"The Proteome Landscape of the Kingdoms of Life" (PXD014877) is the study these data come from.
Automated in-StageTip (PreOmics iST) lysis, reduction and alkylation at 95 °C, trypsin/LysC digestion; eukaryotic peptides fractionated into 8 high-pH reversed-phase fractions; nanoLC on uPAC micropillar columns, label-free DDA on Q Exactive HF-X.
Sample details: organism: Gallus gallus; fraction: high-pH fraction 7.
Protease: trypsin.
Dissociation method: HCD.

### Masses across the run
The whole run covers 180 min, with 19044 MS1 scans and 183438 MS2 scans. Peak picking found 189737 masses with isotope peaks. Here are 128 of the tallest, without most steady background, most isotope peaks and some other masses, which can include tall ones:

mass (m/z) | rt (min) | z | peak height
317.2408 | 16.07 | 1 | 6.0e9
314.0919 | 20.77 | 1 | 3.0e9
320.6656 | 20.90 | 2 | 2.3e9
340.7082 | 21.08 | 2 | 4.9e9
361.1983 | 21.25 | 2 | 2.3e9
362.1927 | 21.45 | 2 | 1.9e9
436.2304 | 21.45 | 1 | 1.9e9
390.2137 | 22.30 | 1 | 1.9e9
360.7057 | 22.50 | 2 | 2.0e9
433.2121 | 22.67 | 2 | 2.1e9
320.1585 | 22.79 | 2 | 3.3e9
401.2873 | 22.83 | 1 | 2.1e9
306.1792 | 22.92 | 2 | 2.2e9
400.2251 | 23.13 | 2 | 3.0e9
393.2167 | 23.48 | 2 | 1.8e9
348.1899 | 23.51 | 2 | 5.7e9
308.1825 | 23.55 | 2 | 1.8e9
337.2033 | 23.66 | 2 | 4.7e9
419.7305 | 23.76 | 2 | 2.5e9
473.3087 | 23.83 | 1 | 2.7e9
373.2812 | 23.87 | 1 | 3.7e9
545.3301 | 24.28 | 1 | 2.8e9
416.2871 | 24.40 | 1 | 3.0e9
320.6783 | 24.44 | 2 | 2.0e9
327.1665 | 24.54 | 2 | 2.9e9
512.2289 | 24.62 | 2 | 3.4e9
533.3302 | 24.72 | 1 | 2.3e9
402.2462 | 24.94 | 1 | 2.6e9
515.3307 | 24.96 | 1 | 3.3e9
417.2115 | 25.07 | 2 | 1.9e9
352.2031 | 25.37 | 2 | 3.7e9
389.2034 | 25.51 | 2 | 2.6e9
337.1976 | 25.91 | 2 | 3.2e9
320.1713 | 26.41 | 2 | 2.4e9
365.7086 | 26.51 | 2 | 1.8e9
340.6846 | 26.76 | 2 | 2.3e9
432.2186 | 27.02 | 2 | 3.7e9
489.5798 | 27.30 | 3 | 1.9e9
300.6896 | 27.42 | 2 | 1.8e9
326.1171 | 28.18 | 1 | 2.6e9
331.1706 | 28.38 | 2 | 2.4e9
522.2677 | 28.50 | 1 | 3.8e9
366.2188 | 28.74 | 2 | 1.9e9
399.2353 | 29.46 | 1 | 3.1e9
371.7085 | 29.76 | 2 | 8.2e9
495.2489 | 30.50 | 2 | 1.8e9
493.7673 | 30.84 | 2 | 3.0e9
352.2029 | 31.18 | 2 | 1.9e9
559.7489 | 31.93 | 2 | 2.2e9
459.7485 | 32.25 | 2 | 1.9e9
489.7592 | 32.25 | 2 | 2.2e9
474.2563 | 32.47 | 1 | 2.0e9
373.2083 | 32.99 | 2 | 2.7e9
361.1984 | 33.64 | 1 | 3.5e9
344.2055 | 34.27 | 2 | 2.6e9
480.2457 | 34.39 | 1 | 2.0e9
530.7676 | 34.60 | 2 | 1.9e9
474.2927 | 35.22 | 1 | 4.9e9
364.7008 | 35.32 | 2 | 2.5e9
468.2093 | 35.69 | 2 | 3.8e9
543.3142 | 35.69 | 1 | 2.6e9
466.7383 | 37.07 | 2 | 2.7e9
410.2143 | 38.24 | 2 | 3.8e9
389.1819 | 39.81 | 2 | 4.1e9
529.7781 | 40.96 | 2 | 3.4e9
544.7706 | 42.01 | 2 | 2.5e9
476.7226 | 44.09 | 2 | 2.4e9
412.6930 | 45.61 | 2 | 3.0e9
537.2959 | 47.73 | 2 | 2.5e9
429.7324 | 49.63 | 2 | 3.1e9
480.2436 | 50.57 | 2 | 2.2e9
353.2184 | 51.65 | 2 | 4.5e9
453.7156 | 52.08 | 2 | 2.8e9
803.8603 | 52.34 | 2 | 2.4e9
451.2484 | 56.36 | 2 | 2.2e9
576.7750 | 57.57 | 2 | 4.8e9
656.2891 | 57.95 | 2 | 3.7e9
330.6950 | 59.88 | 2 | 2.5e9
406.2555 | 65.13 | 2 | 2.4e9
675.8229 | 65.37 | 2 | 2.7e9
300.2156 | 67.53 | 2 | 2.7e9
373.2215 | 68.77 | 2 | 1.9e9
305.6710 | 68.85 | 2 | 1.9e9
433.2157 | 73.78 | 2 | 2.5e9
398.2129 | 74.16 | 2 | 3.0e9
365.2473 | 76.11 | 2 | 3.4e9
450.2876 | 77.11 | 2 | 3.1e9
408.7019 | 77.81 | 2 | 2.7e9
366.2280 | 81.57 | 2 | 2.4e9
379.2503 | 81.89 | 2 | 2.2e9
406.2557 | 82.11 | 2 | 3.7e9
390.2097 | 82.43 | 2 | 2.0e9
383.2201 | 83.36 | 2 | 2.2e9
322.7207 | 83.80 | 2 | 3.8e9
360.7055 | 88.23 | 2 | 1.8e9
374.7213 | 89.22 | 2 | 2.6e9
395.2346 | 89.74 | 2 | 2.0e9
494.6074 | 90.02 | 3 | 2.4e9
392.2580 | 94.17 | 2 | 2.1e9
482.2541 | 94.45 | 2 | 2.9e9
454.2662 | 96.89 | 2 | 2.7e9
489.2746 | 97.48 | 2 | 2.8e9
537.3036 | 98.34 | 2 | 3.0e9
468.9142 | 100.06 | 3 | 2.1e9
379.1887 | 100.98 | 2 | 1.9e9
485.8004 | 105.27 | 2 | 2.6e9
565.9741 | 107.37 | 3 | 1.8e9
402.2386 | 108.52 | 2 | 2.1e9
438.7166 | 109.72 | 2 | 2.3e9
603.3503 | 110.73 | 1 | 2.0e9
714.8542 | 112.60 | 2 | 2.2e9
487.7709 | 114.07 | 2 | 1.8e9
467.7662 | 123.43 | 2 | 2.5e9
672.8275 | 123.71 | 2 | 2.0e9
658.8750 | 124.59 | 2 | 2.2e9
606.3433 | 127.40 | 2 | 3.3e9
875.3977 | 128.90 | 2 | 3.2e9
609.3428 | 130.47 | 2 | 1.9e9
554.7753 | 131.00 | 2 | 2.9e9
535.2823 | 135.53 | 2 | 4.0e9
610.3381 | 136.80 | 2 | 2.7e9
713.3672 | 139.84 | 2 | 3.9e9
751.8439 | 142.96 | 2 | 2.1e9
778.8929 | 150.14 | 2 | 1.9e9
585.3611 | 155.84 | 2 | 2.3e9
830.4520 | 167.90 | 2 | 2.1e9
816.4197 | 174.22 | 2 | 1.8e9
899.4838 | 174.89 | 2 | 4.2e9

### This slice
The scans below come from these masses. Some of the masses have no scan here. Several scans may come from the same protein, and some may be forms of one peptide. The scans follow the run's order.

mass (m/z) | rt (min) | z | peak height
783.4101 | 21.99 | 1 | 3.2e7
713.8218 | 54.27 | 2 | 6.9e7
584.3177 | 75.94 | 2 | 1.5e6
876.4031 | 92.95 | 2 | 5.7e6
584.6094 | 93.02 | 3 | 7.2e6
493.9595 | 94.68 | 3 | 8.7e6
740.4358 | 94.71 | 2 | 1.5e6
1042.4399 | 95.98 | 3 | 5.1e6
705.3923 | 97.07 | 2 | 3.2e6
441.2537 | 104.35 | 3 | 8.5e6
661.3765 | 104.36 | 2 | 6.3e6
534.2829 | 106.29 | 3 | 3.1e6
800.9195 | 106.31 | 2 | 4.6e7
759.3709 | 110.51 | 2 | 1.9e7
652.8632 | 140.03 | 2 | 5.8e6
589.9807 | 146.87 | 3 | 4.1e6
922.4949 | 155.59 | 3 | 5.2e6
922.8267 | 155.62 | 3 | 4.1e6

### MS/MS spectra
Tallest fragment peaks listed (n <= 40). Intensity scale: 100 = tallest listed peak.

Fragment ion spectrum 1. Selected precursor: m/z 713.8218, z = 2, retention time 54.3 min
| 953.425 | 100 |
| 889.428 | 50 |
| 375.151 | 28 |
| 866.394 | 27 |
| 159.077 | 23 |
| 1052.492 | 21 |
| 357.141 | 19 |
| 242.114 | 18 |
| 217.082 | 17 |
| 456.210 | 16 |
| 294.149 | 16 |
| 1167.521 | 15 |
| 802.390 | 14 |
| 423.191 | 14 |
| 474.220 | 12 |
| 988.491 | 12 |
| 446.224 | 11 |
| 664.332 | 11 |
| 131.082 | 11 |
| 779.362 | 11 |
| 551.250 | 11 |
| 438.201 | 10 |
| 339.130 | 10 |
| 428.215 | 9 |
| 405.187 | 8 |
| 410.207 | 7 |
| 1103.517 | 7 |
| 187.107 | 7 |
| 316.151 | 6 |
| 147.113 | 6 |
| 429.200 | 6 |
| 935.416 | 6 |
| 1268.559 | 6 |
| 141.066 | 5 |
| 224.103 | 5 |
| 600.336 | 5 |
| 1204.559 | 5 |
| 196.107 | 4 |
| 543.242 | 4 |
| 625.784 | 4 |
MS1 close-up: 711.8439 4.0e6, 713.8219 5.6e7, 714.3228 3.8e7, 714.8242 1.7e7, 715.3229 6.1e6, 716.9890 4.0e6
Assignment: GTTDVSSDLQEM(ox)K
ID confidence: 0.99
Explained peaks: y8 953.425, y8-CH4SO 889.428, b4 375.151, y7 866.394, b2 159.077, y9 1052.492, b4-H2O 357.141, b3-H2O 242.114, internal-TD 217.082, b5-H2O 456.210, y2 294.149, y10 1167.521, y7-CH4SO 802.390, y3 423.191, b5 474.220, y9-CH4SO 988.491, a5 446.224, y5 664.332, a2 131.082, y6 779.362, y4 551.250, y10-CH4SO 1103.517, internal-VS 187.107, internal-TDV 316.151, y1 147.113, y8-H2O 935.416, y11 1268.559, b2-H2O 141.066, y5-CH4SO 600.336, b6-H2O 543.242, y11-H2O++ 625.784

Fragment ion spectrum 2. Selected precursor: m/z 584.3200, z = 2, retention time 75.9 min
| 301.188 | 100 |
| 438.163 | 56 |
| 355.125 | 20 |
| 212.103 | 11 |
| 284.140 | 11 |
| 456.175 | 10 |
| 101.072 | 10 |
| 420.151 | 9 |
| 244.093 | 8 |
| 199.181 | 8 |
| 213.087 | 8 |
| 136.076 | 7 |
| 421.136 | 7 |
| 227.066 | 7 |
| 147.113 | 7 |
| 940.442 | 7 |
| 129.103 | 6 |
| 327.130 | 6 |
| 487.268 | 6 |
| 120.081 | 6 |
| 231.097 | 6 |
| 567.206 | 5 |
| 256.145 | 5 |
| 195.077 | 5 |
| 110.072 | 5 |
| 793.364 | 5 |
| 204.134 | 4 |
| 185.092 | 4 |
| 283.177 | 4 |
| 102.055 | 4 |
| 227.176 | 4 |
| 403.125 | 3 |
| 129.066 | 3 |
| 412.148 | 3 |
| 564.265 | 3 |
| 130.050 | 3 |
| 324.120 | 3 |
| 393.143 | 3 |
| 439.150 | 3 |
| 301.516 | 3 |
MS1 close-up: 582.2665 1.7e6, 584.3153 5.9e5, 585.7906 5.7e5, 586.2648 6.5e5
Assignment: no confident match

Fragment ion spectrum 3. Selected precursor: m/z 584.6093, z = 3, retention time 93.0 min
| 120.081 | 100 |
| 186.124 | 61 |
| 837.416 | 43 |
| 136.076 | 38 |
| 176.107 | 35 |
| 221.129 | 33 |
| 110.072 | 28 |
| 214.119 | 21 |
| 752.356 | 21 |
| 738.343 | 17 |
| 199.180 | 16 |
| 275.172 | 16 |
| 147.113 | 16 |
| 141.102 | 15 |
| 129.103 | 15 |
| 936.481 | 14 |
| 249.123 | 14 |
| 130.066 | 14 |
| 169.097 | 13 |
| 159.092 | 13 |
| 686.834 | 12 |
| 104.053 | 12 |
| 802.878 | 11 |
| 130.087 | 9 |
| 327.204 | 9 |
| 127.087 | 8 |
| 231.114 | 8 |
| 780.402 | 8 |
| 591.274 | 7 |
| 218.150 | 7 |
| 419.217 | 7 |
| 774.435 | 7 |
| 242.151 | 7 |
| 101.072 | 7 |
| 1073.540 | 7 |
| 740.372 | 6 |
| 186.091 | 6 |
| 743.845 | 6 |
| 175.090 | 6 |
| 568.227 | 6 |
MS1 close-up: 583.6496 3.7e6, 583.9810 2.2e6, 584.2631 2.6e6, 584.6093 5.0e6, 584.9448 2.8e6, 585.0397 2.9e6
Assignment: FTMNANHVVFNSDGAK
ID confidence: 0.99
Explained peaks: imm(F) 120.081, y8 837.416, a2 221.129, imm(H) 110.072, y14++ 752.356, y7 738.343, y3 275.172, y1 147.113, y1-H2O 129.103, y9 936.481, b2 249.123, y13++ 686.834, imm(M) 104.053, y15++ 802.878, y1-NH3 130.087, b2-H2O 231.114, y6 591.274, y2 218.150, y10 1073.540, y14-NH3++ 743.845

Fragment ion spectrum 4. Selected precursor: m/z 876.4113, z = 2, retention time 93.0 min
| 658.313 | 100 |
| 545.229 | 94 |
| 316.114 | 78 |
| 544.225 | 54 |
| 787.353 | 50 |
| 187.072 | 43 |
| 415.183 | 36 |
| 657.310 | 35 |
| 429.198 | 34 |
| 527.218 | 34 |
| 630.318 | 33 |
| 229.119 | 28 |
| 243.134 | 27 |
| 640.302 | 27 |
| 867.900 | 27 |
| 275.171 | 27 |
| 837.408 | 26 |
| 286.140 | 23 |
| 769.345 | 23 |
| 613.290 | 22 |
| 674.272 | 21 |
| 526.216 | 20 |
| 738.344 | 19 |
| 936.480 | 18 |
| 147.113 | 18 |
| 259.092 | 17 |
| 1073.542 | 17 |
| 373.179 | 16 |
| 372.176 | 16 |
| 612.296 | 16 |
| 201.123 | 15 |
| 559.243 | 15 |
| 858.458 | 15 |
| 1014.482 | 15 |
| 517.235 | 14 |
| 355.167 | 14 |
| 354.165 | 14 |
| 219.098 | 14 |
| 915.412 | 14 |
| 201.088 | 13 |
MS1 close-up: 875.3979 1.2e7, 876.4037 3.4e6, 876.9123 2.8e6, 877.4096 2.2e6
The same neutral mass as scan 3, at another charge and at about the same time. The peaks in common include that scan's y1, y3, y7, y8, y9 and y10.
Assignment: FTMNANHVVFNSDGAK
ID confidence: 0.90
Explained peaks: precursor-NH3++ 867.900, y3 275.171, y8 837.408, y7 738.344, y9 936.480, y1 147.113, y10 1073.542, y2-NH3 201.123, b9 1014.482, b8 915.412

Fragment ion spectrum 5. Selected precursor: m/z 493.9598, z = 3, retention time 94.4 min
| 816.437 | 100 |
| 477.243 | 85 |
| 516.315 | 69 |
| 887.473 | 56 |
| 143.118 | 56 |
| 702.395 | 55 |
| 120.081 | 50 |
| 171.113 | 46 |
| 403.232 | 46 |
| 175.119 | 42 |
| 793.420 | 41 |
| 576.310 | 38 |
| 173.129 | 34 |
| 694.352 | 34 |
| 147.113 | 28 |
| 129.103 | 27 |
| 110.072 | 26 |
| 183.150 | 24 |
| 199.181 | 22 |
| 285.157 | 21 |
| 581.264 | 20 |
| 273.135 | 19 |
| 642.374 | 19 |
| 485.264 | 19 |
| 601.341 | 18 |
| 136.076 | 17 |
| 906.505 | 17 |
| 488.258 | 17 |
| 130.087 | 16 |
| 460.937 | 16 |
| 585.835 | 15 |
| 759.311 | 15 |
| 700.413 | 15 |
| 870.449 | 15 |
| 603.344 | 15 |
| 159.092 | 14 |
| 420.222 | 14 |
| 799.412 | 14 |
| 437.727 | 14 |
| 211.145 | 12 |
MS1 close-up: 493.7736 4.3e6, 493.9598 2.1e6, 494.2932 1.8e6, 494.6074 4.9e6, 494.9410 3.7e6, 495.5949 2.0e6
Assignment: VPLEVGK(cam)VIQQGR
ID confidence: 0.35
Lower-ranked matches: something else (0.65)
Explained peaks: y1 175.119, y11++ 642.374, y5 601.341, y4 488.258, y12+++ 460.937, y10++ 585.835, y6 700.413

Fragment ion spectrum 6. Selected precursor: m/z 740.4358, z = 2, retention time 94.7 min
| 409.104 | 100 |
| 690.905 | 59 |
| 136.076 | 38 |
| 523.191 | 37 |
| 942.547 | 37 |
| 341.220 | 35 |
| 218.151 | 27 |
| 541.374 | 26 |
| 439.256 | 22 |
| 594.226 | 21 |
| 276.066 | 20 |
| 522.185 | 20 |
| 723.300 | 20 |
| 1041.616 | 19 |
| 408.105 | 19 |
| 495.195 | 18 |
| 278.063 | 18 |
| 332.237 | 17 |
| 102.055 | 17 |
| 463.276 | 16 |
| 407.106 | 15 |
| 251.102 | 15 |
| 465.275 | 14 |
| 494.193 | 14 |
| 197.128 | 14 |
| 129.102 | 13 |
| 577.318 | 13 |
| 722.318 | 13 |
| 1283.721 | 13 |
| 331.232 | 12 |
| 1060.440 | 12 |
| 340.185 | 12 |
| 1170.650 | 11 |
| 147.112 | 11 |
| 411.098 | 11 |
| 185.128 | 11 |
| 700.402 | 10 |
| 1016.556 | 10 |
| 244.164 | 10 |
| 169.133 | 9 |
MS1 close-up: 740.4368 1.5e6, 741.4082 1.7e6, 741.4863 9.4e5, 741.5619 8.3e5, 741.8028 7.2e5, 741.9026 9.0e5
Assignment: VPLEVGK(cam)VIQQGR
ID confidence: 0.70
Lower-ranked matches: something else (0.30)
Explained peaks: y12++ 690.905, y8 942.547, internal-VIQ 341.220, b4 439.256, y9 1041.616, imm(E) 102.055, b2 197.128, y10-NH3++ 577.318, y11 1283.721, internal-PLE 340.185, y10 1170.650, y6 700.402, a2 169.133

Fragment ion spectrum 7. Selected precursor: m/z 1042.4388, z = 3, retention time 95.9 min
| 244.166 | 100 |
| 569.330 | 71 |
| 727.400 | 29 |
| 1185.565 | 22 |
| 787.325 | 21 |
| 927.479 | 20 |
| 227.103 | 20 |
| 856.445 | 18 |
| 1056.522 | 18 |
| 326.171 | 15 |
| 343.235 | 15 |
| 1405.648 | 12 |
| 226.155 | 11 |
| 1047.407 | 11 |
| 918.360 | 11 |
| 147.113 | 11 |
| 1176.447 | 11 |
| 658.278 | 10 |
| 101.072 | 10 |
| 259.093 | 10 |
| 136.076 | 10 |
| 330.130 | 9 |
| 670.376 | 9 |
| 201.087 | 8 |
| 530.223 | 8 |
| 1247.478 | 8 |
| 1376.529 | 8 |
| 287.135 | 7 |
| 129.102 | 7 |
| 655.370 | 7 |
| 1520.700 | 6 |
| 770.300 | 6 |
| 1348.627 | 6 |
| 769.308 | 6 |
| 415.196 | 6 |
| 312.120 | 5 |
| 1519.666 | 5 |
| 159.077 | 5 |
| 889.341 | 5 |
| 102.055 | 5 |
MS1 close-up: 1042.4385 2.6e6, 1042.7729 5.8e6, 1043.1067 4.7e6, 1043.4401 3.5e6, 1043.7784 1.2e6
Assignment: SAQQDQEMEEAEETNGYEEAEGTPEVPK
ID confidence: 0.99
Explained peaks: y2 244.166, y5 569.330, y7 727.400, y11 1185.565, b7 787.325, y9 927.479, internal-PE 227.103, y8 856.445, y10 1056.522, internal-PEV 326.171, y3 343.235, y13 1405.648, y2-H2O 226.155, b9 1047.407, b8 918.360, y1 147.113, b10 1176.447, b6 658.278, imm(Q) 101.072, internal-EE 259.093, imm(Y) 136.076, internal-EEA 330.130, y6 670.376, internal-EA 201.087, b5 530.223, b11 1247.478, b12 1376.529, b3 287.135, y1-H2O 129.102, b7-NH3 770.300, y12 1348.627, b7-H2O 769.308, b4 415.196, internal-EEA-H2O 312.120, b2 159.077, imm(E) 102.055

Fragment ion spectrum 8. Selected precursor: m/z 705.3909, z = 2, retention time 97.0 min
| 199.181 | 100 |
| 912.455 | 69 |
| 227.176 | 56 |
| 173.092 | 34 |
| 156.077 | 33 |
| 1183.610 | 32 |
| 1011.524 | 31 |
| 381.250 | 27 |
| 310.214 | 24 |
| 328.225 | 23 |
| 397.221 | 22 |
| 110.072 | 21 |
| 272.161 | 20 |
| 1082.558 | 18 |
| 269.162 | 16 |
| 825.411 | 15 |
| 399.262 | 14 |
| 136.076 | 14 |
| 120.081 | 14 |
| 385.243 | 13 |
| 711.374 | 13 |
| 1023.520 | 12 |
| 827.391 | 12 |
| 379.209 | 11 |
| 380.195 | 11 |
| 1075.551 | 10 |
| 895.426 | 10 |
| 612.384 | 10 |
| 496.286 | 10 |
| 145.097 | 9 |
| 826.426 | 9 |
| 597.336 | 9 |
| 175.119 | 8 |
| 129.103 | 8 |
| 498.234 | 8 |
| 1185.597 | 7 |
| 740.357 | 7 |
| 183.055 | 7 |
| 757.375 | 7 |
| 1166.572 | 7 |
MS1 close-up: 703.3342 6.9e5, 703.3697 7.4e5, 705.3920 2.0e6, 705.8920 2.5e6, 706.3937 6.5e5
Assignment: LITAVSNNTVQIH
ID confidence: 0.99
Explained peaks: a2 199.181, y8 912.455, b2 227.176, internal-TA 173.092, y1 156.077, y11 1183.610, y9 1011.524, b4-H2O 381.250, b3-H2O 310.214, b3 328.225, y3 397.221, imm(H) 110.072, internal-TAV 272.161, y10 1082.558, y2 269.162, b4 399.262, internal-ITAV 385.243, y6 711.374, y3-H2O 379.209, y3-NH3 380.195, y8-NH3 895.426, y4 496.286, internal-TA-CO 145.097, y5 597.336, y11-NH3 1166.572

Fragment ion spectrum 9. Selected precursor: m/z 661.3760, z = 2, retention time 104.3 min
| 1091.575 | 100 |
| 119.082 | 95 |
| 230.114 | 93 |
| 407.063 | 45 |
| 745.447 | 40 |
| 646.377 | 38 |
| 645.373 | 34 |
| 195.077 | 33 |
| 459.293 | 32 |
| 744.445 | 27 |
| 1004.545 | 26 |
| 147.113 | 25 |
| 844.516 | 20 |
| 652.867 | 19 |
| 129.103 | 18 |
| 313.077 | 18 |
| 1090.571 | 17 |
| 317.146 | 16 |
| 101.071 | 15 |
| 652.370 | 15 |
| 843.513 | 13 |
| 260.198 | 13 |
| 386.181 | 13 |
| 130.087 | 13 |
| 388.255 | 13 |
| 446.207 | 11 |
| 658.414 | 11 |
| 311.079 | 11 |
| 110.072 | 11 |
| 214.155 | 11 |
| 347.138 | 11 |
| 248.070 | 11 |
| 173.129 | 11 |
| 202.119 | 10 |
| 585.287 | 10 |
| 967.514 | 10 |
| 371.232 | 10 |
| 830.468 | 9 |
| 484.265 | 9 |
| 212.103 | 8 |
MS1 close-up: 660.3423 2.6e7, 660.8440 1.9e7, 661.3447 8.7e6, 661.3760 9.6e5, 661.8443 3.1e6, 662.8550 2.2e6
Assignment: QILHGDPLSLTK
ID confidence: 0.90
Explained peaks: y1 147.113, precursor-NH3++ 652.867, y1-H2O 129.103, a1 101.071, precursor-H2O++ 652.370, y1-NH3 130.087, y6 658.414, imm(H) 110.072, a2 214.155, y9 967.514, y8 830.468, y9++ 484.265
Probably mixed in: TQSC(cam)VVWAQIK [z=2] - b2 230.114, y2 260.198, b3 317.146, y3 388.255, y4 459.293, y5 645.373, y6 744.445, y7 843.513, y9 1090.571

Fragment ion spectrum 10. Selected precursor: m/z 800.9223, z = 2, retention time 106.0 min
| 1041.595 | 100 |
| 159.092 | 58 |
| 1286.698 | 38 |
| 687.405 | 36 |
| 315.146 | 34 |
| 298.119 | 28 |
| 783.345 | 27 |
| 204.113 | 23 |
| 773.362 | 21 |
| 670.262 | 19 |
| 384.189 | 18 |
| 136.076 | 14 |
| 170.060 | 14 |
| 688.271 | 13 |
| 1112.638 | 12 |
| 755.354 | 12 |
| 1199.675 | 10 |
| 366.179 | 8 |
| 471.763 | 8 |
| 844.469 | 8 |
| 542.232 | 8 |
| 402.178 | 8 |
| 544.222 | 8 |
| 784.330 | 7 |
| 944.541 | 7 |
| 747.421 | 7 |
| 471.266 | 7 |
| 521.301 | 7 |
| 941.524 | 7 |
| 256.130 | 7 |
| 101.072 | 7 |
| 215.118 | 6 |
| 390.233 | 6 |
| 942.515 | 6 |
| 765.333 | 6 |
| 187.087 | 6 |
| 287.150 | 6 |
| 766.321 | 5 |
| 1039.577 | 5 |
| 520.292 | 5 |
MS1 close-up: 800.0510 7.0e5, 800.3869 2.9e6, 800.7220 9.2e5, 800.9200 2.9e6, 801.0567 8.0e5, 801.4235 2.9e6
Assignment: WQSSAPGSLPTVSGVK
ID confidence: 0.90
Explained peaks: y11 1041.595, imm(W) 159.092, y14 1286.698, y7 687.405, b2 315.146, b2-NH3 298.119, b8-H2O 783.345, y12 1112.638, y13 1199.675, b5-H2O 542.232, b3 402.178, b8-NH3 784.330, y10 944.541, y11++ 521.301, internal-SAP 256.130, imm(Q) 101.072, y4 390.233, a2 287.150

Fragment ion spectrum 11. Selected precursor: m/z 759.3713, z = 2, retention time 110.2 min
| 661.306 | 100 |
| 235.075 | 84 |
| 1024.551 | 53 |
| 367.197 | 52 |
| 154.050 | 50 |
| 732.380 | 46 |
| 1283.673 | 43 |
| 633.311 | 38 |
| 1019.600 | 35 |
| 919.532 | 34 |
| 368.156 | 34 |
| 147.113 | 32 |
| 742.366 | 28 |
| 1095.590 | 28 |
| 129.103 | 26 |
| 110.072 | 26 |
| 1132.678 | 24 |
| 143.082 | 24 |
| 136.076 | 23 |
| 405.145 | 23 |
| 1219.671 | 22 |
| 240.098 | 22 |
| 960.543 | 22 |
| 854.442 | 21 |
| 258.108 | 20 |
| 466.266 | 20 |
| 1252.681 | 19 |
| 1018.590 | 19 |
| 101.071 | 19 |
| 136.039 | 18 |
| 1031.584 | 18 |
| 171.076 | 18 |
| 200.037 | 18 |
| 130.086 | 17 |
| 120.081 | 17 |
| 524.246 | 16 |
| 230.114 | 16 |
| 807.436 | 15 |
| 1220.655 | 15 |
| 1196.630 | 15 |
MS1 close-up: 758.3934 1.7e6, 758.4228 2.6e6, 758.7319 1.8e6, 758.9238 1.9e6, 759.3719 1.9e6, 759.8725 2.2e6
Assignment: SM(ox)STAGLM(ox)QLVGYK
ID confidence: 0.99
Explained peaks: b2 235.075, y9 1024.551, y3 367.197, y12 1283.673, y1 147.113, y10 1095.590, y1-H2O 129.103, imm(Y) 136.076, b4-H2O 405.145, y12-CH4SO 1219.671, y7 854.442, b3-CH4SO 258.108, y4 466.266, imm(Q) 101.071, y10-CH4SO 1031.584, b2-CH4SO 171.076, y1-NH3 130.086, internal-TAG 230.114, y11 1196.630

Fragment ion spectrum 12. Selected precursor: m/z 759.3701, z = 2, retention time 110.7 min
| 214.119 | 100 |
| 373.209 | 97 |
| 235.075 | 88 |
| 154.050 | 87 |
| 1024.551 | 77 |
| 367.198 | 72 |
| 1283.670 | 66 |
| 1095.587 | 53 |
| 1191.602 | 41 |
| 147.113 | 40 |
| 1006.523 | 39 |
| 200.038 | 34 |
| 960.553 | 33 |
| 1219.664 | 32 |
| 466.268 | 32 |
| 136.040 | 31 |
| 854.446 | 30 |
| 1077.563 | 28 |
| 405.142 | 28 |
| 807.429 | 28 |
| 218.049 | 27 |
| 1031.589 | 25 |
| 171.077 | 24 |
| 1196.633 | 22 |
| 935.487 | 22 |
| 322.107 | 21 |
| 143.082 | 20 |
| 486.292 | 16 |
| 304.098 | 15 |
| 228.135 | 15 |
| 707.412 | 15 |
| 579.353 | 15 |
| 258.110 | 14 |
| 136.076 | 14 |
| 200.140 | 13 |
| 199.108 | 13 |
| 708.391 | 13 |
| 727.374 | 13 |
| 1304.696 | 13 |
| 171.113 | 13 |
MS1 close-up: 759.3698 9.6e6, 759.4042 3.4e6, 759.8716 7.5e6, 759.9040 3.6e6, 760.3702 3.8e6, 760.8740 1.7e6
The same precursor as scan 11. The peaks in common include scan 11's y1, y3, y4, y7, y9, y10, y11 and y12.
Assignment: SM(ox)STAGLM(ox)QLVGYK
ID confidence: 0.99
Explained peaks: b2 235.075, y9 1024.551, y3 367.198, y12 1283.670, y10 1095.587, y1 147.113, y9-CH4SO 960.553, y12-CH4SO 1219.664, y4 466.268, y7 854.446, b4-H2O 405.142, y10-CH4SO 1031.589, b2-CH4SO 171.077, y11 1196.633, b3 322.107, b3-H2O 304.098, y6 707.412, y5 579.353, b3-CH4SO 258.110, imm(Y) 136.076, precursor-CH4SO++ 727.374, internal-GL 171.113

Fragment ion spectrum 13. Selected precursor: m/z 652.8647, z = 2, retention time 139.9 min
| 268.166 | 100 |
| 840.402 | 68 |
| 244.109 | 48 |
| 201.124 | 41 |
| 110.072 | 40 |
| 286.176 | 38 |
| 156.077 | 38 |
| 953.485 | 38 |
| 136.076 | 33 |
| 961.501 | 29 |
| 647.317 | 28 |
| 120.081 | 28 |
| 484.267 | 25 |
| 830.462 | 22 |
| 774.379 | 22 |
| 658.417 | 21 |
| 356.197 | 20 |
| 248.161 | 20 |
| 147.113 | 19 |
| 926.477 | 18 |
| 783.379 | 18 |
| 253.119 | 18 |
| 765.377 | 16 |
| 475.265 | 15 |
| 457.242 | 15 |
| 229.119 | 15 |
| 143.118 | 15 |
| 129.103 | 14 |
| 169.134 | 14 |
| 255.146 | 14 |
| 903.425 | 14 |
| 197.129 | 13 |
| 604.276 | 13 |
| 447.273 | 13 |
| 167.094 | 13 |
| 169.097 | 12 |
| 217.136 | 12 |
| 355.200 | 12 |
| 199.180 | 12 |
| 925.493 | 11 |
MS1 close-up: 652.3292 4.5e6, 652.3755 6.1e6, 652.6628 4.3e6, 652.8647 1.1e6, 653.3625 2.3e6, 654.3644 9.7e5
Compared with scan 9, the neutral mass is about 17.02 Da lighter. Recurring here: that scan's y1, y6, y8 and y9++.
Assignment: (pyro)-QILHGDPLSLTK
ID confidence: 0.90
Explained peaks: imm(H) 110.072, b6 647.317, y9++ 484.267, y8 830.462, y6 658.417, y2 248.161, y1 147.113, b9-H2O 926.477, b4 475.265, y1-H2O 129.103, a2 197.129, a4 447.273

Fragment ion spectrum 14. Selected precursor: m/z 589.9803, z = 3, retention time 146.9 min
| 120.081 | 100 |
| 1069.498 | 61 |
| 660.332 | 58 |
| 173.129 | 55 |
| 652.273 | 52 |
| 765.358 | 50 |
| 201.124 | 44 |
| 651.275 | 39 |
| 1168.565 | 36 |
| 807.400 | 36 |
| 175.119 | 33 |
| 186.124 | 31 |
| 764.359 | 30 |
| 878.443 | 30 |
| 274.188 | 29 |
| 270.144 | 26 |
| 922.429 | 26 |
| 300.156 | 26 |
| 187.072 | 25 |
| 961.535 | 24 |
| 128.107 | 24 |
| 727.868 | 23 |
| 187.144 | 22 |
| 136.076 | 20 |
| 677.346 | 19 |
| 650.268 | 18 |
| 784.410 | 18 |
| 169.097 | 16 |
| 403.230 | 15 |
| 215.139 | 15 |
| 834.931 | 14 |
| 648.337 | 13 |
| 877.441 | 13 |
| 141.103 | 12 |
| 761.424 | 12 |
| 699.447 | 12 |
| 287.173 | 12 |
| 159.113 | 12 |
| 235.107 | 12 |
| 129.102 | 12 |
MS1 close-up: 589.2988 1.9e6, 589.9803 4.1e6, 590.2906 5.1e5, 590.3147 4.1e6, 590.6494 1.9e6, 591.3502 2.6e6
Assignment: VTITK(cam)VFDFAGEEVR
ID confidence: 0.90
Explained peaks: imm(F) 120.081, y9 1069.498, y6 660.332, a2 173.129, b2 201.124, y10 1168.565, y7 807.400, y1 175.119, y2 274.188, y8 922.429, internal-GE 187.072, b8 961.535, y12++ 727.868, internal-TI-CO 187.144, y11++ 677.346, y13++ 784.410, y3 403.230, internal-TI 215.139, y14++ 834.931, b6 699.447, internal-TK(cam) 287.173

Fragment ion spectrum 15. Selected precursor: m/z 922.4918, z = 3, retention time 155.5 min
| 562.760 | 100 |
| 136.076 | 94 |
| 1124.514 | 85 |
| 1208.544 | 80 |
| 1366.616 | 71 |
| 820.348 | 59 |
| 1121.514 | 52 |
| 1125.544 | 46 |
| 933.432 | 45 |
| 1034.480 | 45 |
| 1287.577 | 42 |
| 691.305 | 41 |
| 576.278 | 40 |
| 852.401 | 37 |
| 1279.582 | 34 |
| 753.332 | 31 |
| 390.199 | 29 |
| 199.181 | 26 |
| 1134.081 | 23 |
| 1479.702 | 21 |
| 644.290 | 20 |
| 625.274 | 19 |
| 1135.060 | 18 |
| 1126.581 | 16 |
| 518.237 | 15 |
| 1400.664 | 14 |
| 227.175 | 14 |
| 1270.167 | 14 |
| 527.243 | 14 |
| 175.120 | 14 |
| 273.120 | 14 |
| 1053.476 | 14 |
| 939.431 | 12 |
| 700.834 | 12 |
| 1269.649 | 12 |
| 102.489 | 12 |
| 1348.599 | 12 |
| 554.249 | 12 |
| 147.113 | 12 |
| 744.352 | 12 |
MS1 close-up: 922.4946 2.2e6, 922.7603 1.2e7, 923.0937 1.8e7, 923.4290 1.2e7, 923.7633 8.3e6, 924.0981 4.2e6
Assignment: no peptide assigned

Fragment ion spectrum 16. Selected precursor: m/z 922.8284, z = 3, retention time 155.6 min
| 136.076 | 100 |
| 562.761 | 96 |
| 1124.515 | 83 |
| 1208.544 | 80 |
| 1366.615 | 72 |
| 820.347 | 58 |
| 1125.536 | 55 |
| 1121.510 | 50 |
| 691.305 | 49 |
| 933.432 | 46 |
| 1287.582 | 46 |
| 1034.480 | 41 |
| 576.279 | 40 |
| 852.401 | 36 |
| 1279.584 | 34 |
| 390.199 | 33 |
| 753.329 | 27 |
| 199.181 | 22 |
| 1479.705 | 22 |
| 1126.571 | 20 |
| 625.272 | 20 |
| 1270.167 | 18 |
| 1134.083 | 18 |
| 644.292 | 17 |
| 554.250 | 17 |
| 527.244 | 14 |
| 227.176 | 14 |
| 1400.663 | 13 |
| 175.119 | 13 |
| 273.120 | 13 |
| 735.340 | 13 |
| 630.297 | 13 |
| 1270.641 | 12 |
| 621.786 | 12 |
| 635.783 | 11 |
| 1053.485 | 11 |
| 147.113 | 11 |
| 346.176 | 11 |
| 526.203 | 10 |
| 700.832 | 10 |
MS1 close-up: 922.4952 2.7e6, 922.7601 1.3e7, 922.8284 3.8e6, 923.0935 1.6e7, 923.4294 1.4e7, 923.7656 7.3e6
Assignment: not identified

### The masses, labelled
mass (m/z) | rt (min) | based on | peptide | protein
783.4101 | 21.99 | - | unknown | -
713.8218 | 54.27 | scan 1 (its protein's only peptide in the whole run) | GTTDVSSDLQEM(ox)K | SLC2A1 (rests on one peptide)
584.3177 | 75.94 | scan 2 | unknown | -
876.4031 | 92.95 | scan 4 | FTMNANHVVFNSDGAK | WDHD1
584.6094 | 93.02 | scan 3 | FTMNANHVVFNSDGAK | WDHD1
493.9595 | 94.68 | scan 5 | VPLEVGK(cam)VIQQGR (only a guess) | EDF1, if the peptide is right
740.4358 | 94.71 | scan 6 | VPLEVGK(cam)VIQQGR (uncertain) | EDF1, if the peptide is right
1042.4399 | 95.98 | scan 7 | SAQQDQEMEEAEETNGYEEAEGTPEVPK | WDHD1
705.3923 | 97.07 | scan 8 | LITAVSNNTVQIH | WDHD1
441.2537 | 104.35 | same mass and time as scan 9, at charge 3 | QILHGDPLSLTK | WDHD1
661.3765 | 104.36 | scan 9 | QILHGDPLSLTK | WDHD1
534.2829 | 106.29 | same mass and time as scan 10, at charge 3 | WQSSAPGSLPTVSGVK | CFDP1
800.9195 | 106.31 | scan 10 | WQSSAPGSLPTVSGVK | CFDP1
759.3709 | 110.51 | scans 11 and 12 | SM(ox)STAGLM(ox)QLVGYK | Citrate synthase (A0A8V1A0Y3)
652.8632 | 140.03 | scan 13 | (pyro)-QILHGDPLSLTK | WDHD1
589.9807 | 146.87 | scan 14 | VTITK(cam)VFDFAGEEVR | CFDP1
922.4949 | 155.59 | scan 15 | unknown | -
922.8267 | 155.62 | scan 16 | unknown | -

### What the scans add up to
- Scans 3, 4, 7, 8, 9 and 13: 4 peptides of WD repeat and HMG-box DNA-binding protein 1 (WDHD1, A0A1D5PDL4). These scans cover residues 67-79, 93-108, 606-617 and 854-881 of its 1123 residues.
- Scans 10 and 14: 2 peptides of Craniofacial development protein 1 (CFDP1, Q75QI0). These scans cover residues 159-173 and 195-210 of its 290 residues.